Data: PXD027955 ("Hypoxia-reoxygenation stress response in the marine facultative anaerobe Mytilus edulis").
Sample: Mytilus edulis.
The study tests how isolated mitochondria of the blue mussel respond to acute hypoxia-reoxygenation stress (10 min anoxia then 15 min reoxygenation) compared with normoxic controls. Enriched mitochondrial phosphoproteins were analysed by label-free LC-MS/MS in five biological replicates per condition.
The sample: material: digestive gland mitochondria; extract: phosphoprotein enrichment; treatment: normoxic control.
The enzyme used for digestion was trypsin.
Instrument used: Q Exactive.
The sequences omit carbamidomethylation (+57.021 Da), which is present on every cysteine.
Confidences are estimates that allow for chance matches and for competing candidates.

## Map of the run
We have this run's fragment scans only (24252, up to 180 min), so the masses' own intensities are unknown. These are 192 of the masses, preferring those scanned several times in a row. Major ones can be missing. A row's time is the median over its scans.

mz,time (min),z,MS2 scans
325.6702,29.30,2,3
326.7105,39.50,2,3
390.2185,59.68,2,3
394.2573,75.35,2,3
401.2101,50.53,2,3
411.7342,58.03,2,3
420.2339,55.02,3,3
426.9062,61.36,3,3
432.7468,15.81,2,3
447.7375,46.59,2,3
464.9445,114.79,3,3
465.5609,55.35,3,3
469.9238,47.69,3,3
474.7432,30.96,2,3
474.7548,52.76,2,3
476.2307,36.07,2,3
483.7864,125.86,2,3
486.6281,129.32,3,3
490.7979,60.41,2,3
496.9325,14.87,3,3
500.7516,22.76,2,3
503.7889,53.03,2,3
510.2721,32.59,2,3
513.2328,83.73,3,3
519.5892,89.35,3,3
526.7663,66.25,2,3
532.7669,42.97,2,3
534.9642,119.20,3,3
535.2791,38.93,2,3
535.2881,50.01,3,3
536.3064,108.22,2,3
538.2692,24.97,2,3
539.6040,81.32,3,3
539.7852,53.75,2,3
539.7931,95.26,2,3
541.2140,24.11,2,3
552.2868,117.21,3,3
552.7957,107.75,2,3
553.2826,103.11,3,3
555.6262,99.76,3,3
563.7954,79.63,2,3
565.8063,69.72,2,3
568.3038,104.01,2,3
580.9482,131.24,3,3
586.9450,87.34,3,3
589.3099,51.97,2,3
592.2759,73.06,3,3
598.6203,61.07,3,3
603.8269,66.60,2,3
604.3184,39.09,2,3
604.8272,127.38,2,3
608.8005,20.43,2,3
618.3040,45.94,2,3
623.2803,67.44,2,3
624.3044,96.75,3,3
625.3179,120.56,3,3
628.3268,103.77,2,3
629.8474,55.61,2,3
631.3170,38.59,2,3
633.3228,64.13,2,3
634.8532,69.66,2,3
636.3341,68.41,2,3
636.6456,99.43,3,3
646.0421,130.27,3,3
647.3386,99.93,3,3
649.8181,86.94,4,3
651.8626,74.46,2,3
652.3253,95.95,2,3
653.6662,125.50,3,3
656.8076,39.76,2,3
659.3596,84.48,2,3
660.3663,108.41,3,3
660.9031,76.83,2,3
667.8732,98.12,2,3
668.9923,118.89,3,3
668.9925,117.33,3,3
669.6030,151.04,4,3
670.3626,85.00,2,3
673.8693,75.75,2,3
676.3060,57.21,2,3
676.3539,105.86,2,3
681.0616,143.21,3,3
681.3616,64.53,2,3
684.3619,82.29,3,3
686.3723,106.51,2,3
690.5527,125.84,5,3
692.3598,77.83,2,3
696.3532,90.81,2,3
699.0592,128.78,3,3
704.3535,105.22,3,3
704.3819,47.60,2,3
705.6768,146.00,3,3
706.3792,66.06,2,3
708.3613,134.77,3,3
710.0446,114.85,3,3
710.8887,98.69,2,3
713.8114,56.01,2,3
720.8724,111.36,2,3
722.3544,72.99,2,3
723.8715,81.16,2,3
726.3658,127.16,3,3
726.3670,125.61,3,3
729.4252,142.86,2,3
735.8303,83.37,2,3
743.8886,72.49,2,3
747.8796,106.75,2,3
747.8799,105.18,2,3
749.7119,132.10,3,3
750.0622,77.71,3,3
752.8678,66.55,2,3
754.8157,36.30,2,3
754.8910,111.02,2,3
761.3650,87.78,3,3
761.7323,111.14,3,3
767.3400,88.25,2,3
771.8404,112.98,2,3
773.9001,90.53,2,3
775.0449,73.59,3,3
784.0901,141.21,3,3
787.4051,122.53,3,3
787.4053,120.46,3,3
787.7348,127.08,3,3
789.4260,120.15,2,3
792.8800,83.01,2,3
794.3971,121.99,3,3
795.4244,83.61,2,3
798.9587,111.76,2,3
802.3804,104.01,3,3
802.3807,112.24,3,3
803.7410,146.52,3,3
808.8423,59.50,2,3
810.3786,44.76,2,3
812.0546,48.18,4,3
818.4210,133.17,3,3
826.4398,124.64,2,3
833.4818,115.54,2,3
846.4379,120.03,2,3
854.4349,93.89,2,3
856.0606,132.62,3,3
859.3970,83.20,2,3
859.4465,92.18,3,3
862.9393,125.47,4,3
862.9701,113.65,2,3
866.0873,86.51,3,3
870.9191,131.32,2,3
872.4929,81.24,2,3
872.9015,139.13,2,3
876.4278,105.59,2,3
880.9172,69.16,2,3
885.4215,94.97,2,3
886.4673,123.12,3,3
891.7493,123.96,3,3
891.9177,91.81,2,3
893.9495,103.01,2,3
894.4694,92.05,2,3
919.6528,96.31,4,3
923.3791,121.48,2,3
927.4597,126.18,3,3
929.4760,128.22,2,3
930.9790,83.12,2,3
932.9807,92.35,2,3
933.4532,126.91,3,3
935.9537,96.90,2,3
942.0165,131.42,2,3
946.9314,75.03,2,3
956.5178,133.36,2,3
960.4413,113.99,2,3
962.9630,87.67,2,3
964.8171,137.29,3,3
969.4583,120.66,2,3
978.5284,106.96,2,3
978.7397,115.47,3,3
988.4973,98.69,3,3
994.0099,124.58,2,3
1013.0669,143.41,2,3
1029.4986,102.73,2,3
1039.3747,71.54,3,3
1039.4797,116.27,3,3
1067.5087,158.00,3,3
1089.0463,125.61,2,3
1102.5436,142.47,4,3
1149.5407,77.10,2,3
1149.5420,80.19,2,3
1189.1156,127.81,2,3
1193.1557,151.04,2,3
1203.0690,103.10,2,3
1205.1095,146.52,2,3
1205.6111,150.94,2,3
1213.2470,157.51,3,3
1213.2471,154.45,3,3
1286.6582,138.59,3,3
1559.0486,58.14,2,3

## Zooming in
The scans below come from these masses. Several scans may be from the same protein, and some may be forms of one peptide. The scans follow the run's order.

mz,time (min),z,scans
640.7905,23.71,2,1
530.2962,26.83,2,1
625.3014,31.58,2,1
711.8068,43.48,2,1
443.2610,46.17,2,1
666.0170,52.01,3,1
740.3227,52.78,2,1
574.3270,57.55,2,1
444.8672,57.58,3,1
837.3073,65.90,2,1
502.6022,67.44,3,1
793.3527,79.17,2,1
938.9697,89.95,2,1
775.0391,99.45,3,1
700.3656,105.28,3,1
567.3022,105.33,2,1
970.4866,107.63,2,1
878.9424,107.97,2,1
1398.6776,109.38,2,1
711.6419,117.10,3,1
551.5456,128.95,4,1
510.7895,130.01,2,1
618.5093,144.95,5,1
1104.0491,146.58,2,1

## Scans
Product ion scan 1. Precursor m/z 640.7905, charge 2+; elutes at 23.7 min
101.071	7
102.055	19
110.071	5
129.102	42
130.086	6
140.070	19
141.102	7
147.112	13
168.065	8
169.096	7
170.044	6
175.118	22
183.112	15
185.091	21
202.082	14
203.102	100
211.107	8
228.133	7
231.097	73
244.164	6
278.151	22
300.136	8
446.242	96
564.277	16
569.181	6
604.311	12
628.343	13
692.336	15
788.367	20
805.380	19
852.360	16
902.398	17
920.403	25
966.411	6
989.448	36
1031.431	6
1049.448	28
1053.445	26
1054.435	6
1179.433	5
What it could be:
1. LNSNCQEM[+15.9949]IR (0.90)
From: Transmembrane protein 214 (MEDL_34575, A0A8S3SJX2)
Explained peaks: immonium Q = 101.071, immonium E = 102.055, y1 = 175.118, b2-17 = 211.107, b2 = 228.133, y4 = 564.277, y5-64 = 628.343, y5 = 692.336, y6-64 = 788.367, y6 = 852.360, y7 = 966.411, y8-64 = 989.448, y8 = 1053.445
Probable co-eluting peptide: TEEDSNGTPAMK (2+), giving y1 = 147.112, b2 = 231.097, y2 = 278.151, y4 = 446.242, y6 = 604.311, y8 = 805.380, y10 = 1049.448

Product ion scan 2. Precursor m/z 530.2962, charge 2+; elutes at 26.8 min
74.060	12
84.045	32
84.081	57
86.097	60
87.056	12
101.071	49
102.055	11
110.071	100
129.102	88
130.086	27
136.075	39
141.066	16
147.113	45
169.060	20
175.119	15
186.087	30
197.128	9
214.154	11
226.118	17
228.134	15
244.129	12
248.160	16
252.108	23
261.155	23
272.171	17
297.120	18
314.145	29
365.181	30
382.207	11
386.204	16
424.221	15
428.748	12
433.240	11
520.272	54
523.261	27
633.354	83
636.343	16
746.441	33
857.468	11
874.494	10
What it could be:
1. ANQIISNATK (0.90)
From: Phosphoacetylglucosamine mutase (MEDL_64208, A0A8S3VCR9)
Explained peaks: immonium T = 74.060, immonium Q-17 = 84.045, immonium K-17 = 84.081, immonium L/I = 86.097, immonium N = 87.056, immonium Q = 101.071, y1-18 = 129.102, y1-17 = 130.086, y1 = 147.113, b2-17 = 169.060, b2 = 186.087, y2 = 248.160, b3-17 = 297.120, b3 = 314.145, int ISNA = 386.204, y8-18(2+) = 428.748, y4 = 433.240, y5 = 520.272, y6 = 633.354, y7 = 746.441, y8-17 = 857.468, y8 = 874.494

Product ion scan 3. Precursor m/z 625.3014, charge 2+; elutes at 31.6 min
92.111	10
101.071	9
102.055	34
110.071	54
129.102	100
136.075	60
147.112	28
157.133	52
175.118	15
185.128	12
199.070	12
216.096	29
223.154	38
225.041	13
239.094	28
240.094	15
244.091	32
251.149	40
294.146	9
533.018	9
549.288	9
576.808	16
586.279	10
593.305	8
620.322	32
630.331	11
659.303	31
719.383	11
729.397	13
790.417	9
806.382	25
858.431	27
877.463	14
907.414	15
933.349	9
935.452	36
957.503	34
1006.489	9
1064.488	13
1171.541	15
What it could be:
1. NEESAVASSEVK (0.99)
From: histone deacetylase (MEDL_27653, A0A8S3RYE1)
Explained peaks: immonium E = 102.055, y1-18 = 129.102, y1 = 147.112, a2 = 216.096, b2 = 244.091, y5 = 549.288, y6 = 620.322, y7 = 719.383, y8 = 790.417, y9 = 877.463, y10 = 1006.489

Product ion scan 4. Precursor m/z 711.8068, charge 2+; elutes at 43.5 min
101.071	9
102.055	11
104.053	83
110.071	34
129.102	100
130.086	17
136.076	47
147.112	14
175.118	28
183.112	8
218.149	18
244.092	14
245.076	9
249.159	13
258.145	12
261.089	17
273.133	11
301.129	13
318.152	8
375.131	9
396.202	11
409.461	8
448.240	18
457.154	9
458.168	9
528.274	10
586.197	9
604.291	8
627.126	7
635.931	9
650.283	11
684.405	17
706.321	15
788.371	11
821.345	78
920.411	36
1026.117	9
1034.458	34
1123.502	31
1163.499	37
What it could be:
1. AGMENVDEETEAK (0.99)
From: histone deacetylase (MEDL_27653, A0A8S3RYE1)
Explained peaks: a2 = 101.071, immonium E = 102.055, immonium M = 104.053, y1-18 = 129.102, y1-17 = 130.086, y1 = 147.112, y2 = 218.149, int EN = 244.092, int DE = 245.076, int ME = 261.089, int MEN = 375.131, y4 = 448.240, y6 = 706.321, y7 = 821.345, y8 = 920.411, y9 = 1034.458, y10 = 1163.499

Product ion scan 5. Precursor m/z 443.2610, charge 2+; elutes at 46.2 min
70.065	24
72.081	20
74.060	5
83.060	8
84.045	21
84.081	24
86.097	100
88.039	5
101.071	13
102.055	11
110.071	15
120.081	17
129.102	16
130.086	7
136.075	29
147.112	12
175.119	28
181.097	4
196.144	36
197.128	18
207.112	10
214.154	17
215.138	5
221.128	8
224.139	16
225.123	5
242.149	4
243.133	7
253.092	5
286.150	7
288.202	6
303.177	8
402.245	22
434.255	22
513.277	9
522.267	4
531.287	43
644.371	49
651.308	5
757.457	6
What it could be:
1. QLIEVQR (0.99)
From: Rho GTPase-activating protein 1,Rho GTPase-activating protein 68F,Rho GTPase-activating protein 8 (MEDL_4475, A0A8S3PZ14)
Explained peaks: immonium V = 72.081, immonium E-18 = 84.045, immonium L/I = 86.097, a1 = 101.071, immonium E = 102.055, y1 = 175.119, a2 = 214.154, int IE-28 = 215.138, b2-18 = 224.139, b2-17 = 225.123, b2 = 242.149, int IE = 243.133, y2-17 = 286.150, y2 = 303.177, y3 = 402.245, precursor-18(2+) = 434.255, y4-18 = 513.277, y4 = 531.287, y5 = 644.371, y6 = 757.457

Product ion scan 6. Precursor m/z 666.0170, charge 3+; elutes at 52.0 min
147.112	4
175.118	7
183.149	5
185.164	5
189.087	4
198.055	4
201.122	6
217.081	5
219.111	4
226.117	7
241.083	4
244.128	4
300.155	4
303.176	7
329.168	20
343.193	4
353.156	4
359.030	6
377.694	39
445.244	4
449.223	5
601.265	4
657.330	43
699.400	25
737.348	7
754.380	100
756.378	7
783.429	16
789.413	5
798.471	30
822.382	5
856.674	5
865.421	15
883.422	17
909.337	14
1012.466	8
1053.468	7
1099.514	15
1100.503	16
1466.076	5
What it could be:
1. VKEVTAAVVSEEPPQEQR (0.99)
From: Uncharacterized protein (MEDL_24753, A0A8S3RQ78)
Explained peaks: y1 = 175.118, int SE-28 = 189.087, int VT = 201.122, int SE = 217.081, int PQ = 226.117, int TAA = 244.128, y2 = 303.176, y5(2+) = 329.168, int VTAA = 343.193, y6(2+) = 377.694, y5 = 657.330, b7 = 699.400, y6-17 = 737.348, y6 = 754.380, b8 = 798.471, y7-18 = 865.421, y7 = 883.422, y8 = 1012.466

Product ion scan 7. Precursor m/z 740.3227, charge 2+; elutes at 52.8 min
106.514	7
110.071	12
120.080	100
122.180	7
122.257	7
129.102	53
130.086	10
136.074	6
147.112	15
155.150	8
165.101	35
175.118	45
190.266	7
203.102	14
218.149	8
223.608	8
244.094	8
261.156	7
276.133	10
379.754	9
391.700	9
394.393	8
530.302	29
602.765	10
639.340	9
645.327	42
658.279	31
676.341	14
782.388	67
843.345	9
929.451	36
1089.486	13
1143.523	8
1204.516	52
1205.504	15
What it could be:
1. FQDCFHDNIQR (0.99)
From: Insulin-like peptide receptor,Discoidin domain-containing receptor 2 (MEDL_51160, A0A8S3TYT1)
Explained peaks: immonium H = 110.071, immonium F = 120.080, y1 = 175.118, int QD = 244.094, b2 = 276.133, y6(2+) = 391.700, y4 = 530.302, y9(2+) = 602.765, y5 = 645.327, y10-17(2+) = 658.279, y6 = 782.388, y7 = 929.451, y8 = 1089.486, y9 = 1204.516

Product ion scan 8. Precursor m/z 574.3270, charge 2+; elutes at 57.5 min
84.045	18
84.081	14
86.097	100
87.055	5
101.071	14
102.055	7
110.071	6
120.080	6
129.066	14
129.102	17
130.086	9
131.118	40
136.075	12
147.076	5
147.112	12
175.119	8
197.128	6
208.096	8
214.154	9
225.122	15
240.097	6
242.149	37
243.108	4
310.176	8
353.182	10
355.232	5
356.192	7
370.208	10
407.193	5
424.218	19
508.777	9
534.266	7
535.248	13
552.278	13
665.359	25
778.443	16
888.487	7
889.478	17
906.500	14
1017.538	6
What it could be:
1. LQQILQNYK (0.99)
From: Rho GTPase-activating protein 1,Rho GTPase-activating protein 68F,Rho GTPase-activating protein 8 (MEDL_4475, A0A8S3PZ14)
Explained peaks: immonium Q-17 = 84.045, immonium K-17 = 84.081, immonium L/I = 86.097, immonium N = 87.055, immonium Q = 101.071, y1-18 = 129.102, y1-17 = 130.086, immonium Y = 136.075, y1 = 147.112, a2 = 214.154, b2-17 = 225.122, b2 = 242.149, int QN = 243.108, y2 = 310.176, b3-17 = 353.182, int QIL = 355.232, int LQN = 356.192, b3 = 370.208, y3-17 = 407.193, y3 = 424.218, y4-18 = 534.266, y4-17 = 535.248, y4 = 552.278, y5 = 665.359, y6 = 778.443, y7-17 = 889.478, y7 = 906.500, y8-17 = 1017.538

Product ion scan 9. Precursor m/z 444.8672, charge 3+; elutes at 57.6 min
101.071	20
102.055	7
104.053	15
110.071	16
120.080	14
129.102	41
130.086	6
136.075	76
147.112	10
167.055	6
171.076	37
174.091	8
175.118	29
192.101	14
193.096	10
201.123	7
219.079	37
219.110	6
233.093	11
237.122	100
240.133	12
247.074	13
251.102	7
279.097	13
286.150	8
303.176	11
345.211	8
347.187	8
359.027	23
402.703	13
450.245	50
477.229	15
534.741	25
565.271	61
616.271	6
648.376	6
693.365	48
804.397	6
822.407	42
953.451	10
What it could be: no peptide assigned

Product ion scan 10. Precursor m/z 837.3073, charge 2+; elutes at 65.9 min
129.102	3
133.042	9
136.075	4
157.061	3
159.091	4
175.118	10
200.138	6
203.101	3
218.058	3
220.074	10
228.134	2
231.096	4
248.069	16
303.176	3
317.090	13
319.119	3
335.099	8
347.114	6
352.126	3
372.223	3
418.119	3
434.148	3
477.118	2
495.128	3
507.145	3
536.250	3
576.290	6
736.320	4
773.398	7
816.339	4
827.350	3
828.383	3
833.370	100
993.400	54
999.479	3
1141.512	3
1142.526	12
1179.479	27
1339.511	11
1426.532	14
What it could be:
1. CSSCWCPCCLQR (0.99)
From: Phospholipid scramblase (MEDL_49579, A0A8S3U0V9)
Explained peaks: a1 = 133.042, immonium W = 159.091, y1 = 175.118, a2 = 220.074, b2 = 248.069, y2 = 303.176, b3-18 = 317.090, int CW-28 = 319.119, b3 = 335.099, int CW = 347.114, int CPC = 418.119, int SCW = 434.148, b4-18 = 477.118, b4 = 495.128, int CWC = 507.145, y4 = 576.290, y5 = 736.320, y6-17 = 816.339, y6 = 833.370, y7 = 993.400, y8 = 1179.479, y9 = 1339.511, y10 = 1426.532

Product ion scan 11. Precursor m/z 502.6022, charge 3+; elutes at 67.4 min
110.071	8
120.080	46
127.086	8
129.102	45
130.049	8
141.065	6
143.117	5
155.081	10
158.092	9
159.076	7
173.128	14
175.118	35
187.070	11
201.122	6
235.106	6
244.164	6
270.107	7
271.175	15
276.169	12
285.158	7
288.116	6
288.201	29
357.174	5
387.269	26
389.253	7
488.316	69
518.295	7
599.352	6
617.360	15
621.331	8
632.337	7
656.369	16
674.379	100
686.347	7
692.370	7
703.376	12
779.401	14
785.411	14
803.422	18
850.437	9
What it could be:
1. FKIENAEGETVLR (0.98)
From: Phospholipid scramblase (MEDL_49579, A0A8S3U0V9)
Explained peaks: immonium F = 120.080, y1-17 = 158.092, int EG-28 = 159.076, int TV-28 = 173.128, y1 = 175.118, int EG = 187.070, int TV = 201.122, int GET-18 = 270.107, y2-17 = 271.175, b2 = 276.169, int GET = 288.116, y2 = 288.201, int IEN = 357.174, y3 = 387.269, b3 = 389.253, y4 = 488.316, b4 = 518.295, y5-18 = 599.352, y5 = 617.360, b5 = 632.337, y6-18 = 656.369, y6 = 674.379, b6-17 = 686.347, b6 = 703.376, y7-18 = 785.411, y7 = 803.422

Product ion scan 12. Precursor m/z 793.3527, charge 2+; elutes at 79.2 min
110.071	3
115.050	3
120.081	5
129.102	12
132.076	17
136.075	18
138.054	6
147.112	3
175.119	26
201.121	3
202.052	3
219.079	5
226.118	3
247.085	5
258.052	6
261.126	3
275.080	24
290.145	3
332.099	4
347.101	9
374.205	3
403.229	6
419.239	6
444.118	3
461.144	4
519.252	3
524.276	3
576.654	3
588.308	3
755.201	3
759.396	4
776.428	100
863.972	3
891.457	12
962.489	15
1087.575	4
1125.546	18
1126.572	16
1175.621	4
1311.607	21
What it could be:
1. NCGEYADPYIIDR (0.99)
From: LHFPL (MEDL_50465, A0A8S3U7G5)
Explained peaks: immonium Y = 136.075, y1 = 175.119, a2 = 247.085, b2-17 = 258.052, b2 = 275.080, y2 = 290.145, b3 = 332.099, int CGE = 347.101, int PYI = 374.205, y3 = 403.229, b4-17 = 444.118, b4 = 461.144, y6-17 = 759.396, y6 = 776.428, y7 = 891.457, y8 = 962.489, y9 = 1125.546, y11 = 1311.607

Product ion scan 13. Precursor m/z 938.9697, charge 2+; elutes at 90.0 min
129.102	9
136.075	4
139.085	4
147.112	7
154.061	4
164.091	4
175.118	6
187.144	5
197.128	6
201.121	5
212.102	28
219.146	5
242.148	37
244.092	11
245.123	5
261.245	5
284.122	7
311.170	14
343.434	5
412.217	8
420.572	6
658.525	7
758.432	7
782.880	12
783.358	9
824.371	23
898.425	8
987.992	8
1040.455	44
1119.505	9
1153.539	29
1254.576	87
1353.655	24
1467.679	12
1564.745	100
What it could be:
1. AGIAPNVTLTDEEVEYR (0.99)
From: WD repeat-containing protein 63 (MEDL_63453, A0A8S3VAE5)
Explained peaks: immonium Y = 136.075, y1 = 175.118, int VT = 201.121, int PN = 212.102, b3 = 242.148, int PNV = 311.170, int PNVT = 412.217, y13(2+) = 782.880, y6 = 824.371, y8 = 1040.455, y9 = 1153.539, y10 = 1254.576, y11 = 1353.655, y12 = 1467.679, y13 = 1564.745

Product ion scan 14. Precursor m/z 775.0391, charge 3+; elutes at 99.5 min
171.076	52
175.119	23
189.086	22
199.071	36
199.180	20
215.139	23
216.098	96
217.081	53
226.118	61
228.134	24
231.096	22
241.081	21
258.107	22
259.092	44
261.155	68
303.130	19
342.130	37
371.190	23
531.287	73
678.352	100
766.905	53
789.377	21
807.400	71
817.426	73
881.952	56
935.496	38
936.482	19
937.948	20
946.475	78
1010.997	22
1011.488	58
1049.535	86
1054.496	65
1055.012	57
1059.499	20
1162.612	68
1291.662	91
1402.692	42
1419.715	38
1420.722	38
What it could be:
1. SGASEEETLQELNKEFGNVNK (0.99)
From: TOM1-like protein 2,Target of Myb protein 1,TOM1-like protein 1 (MEDL_52278, A0A8S3UB76)
Explained peaks: int SE-28 = 189.086, int SE-18 = 199.071, int TL = 215.139, b3 = 216.098, int SE = 217.081, int LN = 228.134, int ET = 231.096, int EE-18 = 241.081, int QE = 258.107, int EE = 259.092, y2 = 261.155, b4 = 303.130, int LQE = 371.190, y5 = 531.287, y6 = 678.352, y13(2+) = 766.905, y7-18 = 789.377, y7 = 807.400, y14(2+) = 817.426, y15(2+) = 881.952, y8 = 935.496, y16-17(2+) = 937.948, y16(2+) = 946.475, y17(2+) = 1010.997, y9 = 1049.535, y18(2+) = 1054.496, y10 = 1162.612, y11 = 1291.662, y12-17 = 1402.692, y12 = 1419.715, y12 13C = 1420.722

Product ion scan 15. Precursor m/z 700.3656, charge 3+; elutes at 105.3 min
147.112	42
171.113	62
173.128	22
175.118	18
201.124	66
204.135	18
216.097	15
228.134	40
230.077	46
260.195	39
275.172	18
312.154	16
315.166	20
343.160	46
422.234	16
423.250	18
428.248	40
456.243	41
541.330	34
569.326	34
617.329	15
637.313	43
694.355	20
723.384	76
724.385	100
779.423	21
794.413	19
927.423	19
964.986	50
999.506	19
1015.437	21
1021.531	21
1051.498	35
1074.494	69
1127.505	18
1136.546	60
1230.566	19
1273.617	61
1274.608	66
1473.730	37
What it could be:
1. GLGGDLLSIHDQNELNYIK (0.99)
From: MRC (MEDL_36168, A0A8S3SR80)
Explained peaks: y1 = 147.112, b2 = 171.113, b3 = 228.134, int GGD = 230.077, y2 = 260.195, int LGGD = 343.160, y10(2+) = 637.313, precursor-18(3+) = 694.355, y6 = 779.423, y17(2+) = 964.986, y8 = 1021.531, y9 = 1136.546, y10 = 1273.617, y12 = 1473.730

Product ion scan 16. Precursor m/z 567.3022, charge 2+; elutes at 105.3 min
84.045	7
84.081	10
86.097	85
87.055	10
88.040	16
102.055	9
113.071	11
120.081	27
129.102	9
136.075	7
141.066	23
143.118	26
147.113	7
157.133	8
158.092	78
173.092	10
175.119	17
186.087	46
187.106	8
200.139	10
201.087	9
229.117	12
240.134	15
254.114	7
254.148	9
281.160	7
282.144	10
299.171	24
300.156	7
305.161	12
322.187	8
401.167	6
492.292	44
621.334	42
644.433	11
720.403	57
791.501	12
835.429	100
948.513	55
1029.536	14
What it could be:
1. NALDVEGIFR (0.99)
From: Rho GTPase-activating protein 1,Rho GTPase-activating protein 68F,Rho GTPase-activating protein 8 (MEDL_4475, A0A8S3PZ14)
Explained peaks: immonium E-18 = 84.045, immonium L/I = 86.097, a1 = 87.055, immonium D = 88.040, immonium E = 102.055, immonium F = 120.081, a2 = 158.092, y1 = 175.119, b2 = 186.087, int LD = 229.117, b3-18 = 281.160, b3-17 = 282.144, b3 = 299.171, int ALD = 300.156, y2-17 = 305.161, y2 = 322.187, int DVEG = 401.167, y4 = 492.292, y5 = 621.334, y6 = 720.403, y7 = 835.429, y8 = 948.513

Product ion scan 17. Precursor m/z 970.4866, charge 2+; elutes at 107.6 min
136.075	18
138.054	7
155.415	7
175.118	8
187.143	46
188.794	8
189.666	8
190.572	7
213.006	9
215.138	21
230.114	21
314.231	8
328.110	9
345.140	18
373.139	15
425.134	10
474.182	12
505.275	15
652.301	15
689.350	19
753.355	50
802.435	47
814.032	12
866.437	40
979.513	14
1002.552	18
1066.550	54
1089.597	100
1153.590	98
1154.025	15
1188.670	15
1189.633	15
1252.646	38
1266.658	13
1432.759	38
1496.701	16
What it could be:
1. TITQDEVSSLLTM[+15.9949]TQTR (0.99)
From: Transmembrane protein 214 (MEDL_34575, A0A8S3SJX2)
Explained peaks: y1 = 175.118, a2 = 187.143, b2 = 215.138, int TQ = 230.114, int TQD = 345.140, int TQDE = 474.182, y4 = 505.275, y5 = 652.301, y6-64 = 689.350, y6 = 753.355, y7-64 = 802.435, y7 = 866.437, y8 = 979.513, y9-64 = 1002.552, y9 = 1066.550, y10 = 1153.590, y11 = 1252.646, y13 = 1496.701

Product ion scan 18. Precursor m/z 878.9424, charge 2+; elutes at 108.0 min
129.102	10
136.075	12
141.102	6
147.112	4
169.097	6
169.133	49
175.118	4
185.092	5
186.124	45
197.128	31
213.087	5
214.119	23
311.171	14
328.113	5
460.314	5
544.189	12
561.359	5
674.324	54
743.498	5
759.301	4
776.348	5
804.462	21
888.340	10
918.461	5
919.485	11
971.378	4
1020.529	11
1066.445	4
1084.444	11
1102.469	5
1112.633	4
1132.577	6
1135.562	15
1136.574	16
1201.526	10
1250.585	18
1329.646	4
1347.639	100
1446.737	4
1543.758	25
What it could be:
1. NVPVPDDTDGWTTLVK (0.99)
From: Uncharacterized protein (MEDL_24753, A0A8S3RQ78)
Explained peaks: y1-18 = 129.102, y1 = 147.112, int VP-28 = 169.133, int PD-28 = 185.092, a2 = 186.124, int VP = 197.128, int PD = 213.087, b2 = 214.119, b3 = 311.171, int PDD = 328.113, y4 = 460.314, int PDDTD = 544.189, y5 = 561.359, y12(2+) = 674.324, y7 = 804.462, y8 = 919.485, y9 = 1020.529, y10 = 1135.562, y10 13C = 1136.574, y11 = 1250.585, y12 = 1347.639, y14 = 1543.758

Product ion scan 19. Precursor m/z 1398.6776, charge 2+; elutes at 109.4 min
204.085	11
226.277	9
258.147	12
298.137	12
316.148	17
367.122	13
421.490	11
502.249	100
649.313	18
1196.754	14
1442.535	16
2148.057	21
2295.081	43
What it could be:
1. VSELPIYDNPEDRYEVQVFPEEK selected as M+1 (0.60)
From: MICOS complex subunit (MEDL_54355, A0A8S3UHE8), if the peptide is right
Explained peaks: y2-18 = 258.147, b3-18 = 298.137, b3 = 316.148, y4 = 502.249, y5 = 649.313

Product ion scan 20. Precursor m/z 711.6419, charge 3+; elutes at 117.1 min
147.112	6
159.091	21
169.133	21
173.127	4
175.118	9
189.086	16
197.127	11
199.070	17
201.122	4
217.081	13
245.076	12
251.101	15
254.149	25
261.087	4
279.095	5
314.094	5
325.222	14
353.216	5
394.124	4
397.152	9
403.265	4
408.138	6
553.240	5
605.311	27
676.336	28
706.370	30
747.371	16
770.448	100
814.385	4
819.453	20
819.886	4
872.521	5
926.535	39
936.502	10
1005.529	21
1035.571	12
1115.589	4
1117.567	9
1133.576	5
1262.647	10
What it could be:
1. DTDYDEMEQWLTSDQKK selected as M+1 (0.99)
From: TOM1-like protein 2,Target of Myb protein 1,TOM1-like protein 1 (MEDL_52278, A0A8S3UB76)
Explained peaks: y1 = 147.112, immonium W = 159.091, a2 = 189.086, b2-18 = 199.070, b2 = 217.081, b3-18 = 314.094, int DYD = 394.124, y3 = 403.265, int YDE = 408.138, y6 = 706.370, y7 = 819.453, y8 = 1005.529

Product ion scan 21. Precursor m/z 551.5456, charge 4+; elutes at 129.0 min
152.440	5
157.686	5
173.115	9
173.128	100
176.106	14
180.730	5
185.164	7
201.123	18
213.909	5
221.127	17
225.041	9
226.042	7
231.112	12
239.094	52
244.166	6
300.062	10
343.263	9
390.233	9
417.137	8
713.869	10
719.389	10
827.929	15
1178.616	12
What it could be:
1. SLFTVLDTFKETTDTIKDK selected as M+1 (0.90)
From: MICOS complex subunit (MEDL_54355, A0A8S3UHE8)
Explained peaks: a2 = 173.128, b2 = 201.123, y3 = 390.233, y12(2+) = 713.869, y6 = 719.389, y14(2+) = 827.929, y10 = 1178.616

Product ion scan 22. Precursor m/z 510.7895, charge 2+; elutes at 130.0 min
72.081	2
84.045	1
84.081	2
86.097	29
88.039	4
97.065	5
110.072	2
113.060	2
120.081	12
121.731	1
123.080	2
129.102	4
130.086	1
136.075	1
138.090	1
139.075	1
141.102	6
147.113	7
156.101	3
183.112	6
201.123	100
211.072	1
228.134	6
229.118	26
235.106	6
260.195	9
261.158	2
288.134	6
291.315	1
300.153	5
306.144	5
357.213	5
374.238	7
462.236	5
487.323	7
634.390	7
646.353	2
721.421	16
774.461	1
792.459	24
What it could be:
1. DLASFLNLK (0.99)
From: Transmembrane protein 214 (MEDL_34575, A0A8S3SJX2)
Explained peaks: immonium K-17 = 84.081, immonium L/I = 86.097, a1 = 88.039, immonium F = 120.081, y1-18 = 129.102, y1-17 = 130.086, y1 = 147.113, a2 = 201.123, int LN = 228.134, b2 = 229.118, int SF = 235.106, y2 = 260.195, int FL = 261.158, int ASF-18 = 288.134, b3 = 300.153, int ASF = 306.144, y3-17 = 357.213, y3 = 374.238, int SFLN = 462.236, y4 = 487.323, y5 = 634.390, y6 = 721.421, y7 = 792.459

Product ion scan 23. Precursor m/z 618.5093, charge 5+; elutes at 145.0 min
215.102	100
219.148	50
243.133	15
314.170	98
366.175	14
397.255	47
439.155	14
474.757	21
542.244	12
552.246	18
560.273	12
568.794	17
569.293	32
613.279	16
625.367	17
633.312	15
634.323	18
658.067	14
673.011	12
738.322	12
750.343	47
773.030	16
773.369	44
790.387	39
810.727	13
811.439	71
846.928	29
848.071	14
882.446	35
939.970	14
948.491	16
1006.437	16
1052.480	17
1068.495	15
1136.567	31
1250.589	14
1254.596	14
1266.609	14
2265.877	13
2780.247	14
What it could be:
1. DVVFPTIDDAHWLSNIESTHWLDHIK (0.99)
From: MTMR1_2 (MEDL_9081, A0A8S3QFX8)
Explained peaks: b2 = 215.102, int IE = 243.133, b3 = 314.170, int LDH = 366.175, y3 = 397.255, int DDAH = 439.155, y7(2+) = 474.757, int PTIDD = 542.244, y9-17(2+) = 560.273, y9(2+) = 568.794, int PTIDDA = 613.279, y5 = 625.367, y10(2+) = 633.312, y19(3+) = 773.030, y13(2+) = 790.387, y20(3+) = 810.727, y6 = 811.439, y14(2+) = 846.928, y15(2+) = 939.970, y7 = 948.491, y9 = 1136.567

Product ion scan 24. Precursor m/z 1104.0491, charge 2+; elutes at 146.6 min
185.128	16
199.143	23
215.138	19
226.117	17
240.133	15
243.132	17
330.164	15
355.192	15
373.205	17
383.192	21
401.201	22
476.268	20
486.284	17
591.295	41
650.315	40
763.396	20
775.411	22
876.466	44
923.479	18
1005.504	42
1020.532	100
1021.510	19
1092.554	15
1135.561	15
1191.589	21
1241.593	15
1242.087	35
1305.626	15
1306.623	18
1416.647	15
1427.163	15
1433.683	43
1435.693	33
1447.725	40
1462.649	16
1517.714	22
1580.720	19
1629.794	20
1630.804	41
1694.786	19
What it could be:
1. GLTTGIFTDWSKCELSVHR (0.60)
From: Zinc finger PHD-type domain-containing protein (MEDL_14406, A0A8S3QXT7), if the peptide is right
Explained peaks: b4-18 = 355.192, b4 = 373.205, b10 = 1092.554, y11 = 1416.647, y12 = 1517.714

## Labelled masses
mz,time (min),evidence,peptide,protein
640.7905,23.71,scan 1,LNSNCQEM[+15.9949]IR,Transmembrane protein 214 (A0A8S3SJX2)
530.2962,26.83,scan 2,ANQIISNATK,Phosphoacetylglucosamine mutase (A0A8S3VCR9)
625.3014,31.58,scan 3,NEESAVASSEVK,histone deacetylase (A0A8S3RYE1)
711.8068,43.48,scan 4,AGMENVDEETEAK,histone deacetylase (A0A8S3RYE1)
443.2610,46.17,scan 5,QLIEVQR,"Rho GTPase-activating protein 1,Rho GTPase-activating protein 68F,Rho GTPase-activating protein 8 (A0A8S3PZ14)"
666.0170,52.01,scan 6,VKEVTAAVVSEEPPQEQR,Uncharacterized protein (A0A8S3RQ78)
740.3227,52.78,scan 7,FQDCFHDNIQR,"Insulin-like peptide receptor,Discoidin domain-containing receptor 2 (A0A8S3TYT1)"
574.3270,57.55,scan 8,LQQILQNYK,"Rho GTPase-activating protein 1,Rho GTPase-activating protein 68F,Rho GTPase-activating protein 8 (A0A8S3PZ14)"
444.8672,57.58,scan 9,unassigned,-
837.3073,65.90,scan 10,CSSCWCPCCLQR,Phospholipid scramblase (A0A8S3U0V9)
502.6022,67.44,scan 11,FKIENAEGETVLR,Phospholipid scramblase (A0A8S3U0V9)
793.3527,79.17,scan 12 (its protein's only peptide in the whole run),NCGEYADPYIIDR,LHFPL (A0A8S3U7G5) (rests on one peptide)
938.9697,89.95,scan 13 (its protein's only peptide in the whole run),AGIAPNVTLTDEEVEYR,WD repeat-containing protein 63 (A0A8S3VAE5) (rests on one peptide)
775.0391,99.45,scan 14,SGASEEETLQELNKEFGNVNK,"TOM1-like protein 2,Target of Myb protein 1,TOM1-like protein 1 (A0A8S3UB76)"
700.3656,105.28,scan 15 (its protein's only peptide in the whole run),GLGGDLLSIHDQNELNYIK,MRC (A0A8S3SR80) (rests on one peptide)
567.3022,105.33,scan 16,NALDVEGIFR,"Rho GTPase-activating protein 1,Rho GTPase-activating protein 68F,Rho GTPase-activating protein 8 (A0A8S3PZ14)"
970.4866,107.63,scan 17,TITQDEVSSLLTM[+15.9949]TQTR,Transmembrane protein 214 (A0A8S3SJX2)
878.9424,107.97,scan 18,NVPVPDDTDGWTTLVK,Uncharacterized protein (A0A8S3RQ78)
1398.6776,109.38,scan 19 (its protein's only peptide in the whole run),VSELPIYDNPEDRYEVQVFPEEK selected as M+1 (uncertain),"MICOS complex subunit (A0A8S3UHE8), if the peptide is right (rests on one peptide)"
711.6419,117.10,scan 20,DTDYDEMEQWLTSDQKK selected as M+1,"TOM1-like protein 2,Target of Myb protein 1,TOM1-like protein 1 (A0A8S3UB76)"
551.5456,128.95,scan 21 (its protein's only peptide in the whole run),SLFTVLDTFKETTDTIKDK selected as M+1,MICOS complex subunit (A0A8S3UHE8) (rests on one peptide)
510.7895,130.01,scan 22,DLASFLNLK,Transmembrane protein 214 (A0A8S3SJX2)
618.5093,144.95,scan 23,DVVFPTIDDAHWLSNIESTHWLDHIK,MTMR1_2 (A0A8S3QFX8)
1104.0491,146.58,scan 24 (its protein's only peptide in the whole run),GLTTGIFTDWSKCELSVHR (uncertain),"Zinc finger PHD-type domain-containing protein (A0A8S3QXT7), if the peptide is right (rests on one peptide)"

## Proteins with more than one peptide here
- Scans 1, 17 and 22: 3 peptides of Transmembrane protein 214 (MEDL_34575, A0A8S3SJX2). These scans cover residues 110-126, 137-145 and 169-178 of its 678 residues.
- Scans 3 and 4: 2 peptides of histone deacetylase (MEDL_27653, A0A8S3RYE1). These scans cover residues 174-185 and 478-490 of its 680 residues.
- Scans 5, 8 and 16: 3 peptides of Rho GTPase-activating protein 1,Rho GTPase-activating protein 68F,Rho GTPase-activating protein 8 (MEDL_4475, A0A8S3PZ14). These scans cover residues 126-134, 151-160 and 227-233 of its 311 residues.
- Scans 6 and 18: 2 peptides of Uncharacterized protein (MEDL_24753, A0A8S3RQ78). These scans cover residues 217-232 and 258-275 of its 571 residues.
- Scans 10 and 11: 2 peptides of Phospholipid scramblase (MEDL_49579, A0A8S3U0V9). These scans cover residues 128-139 and 164-176 of its 302 residues.
- Scans 14 and 20: 2 peptides of TOM1-like protein 2,Target of Myb protein 1,TOM1-like protein 1 (MEDL_52278, A0A8S3UB76). These scans cover residues 421-441 and 446-462 of its 523 residues.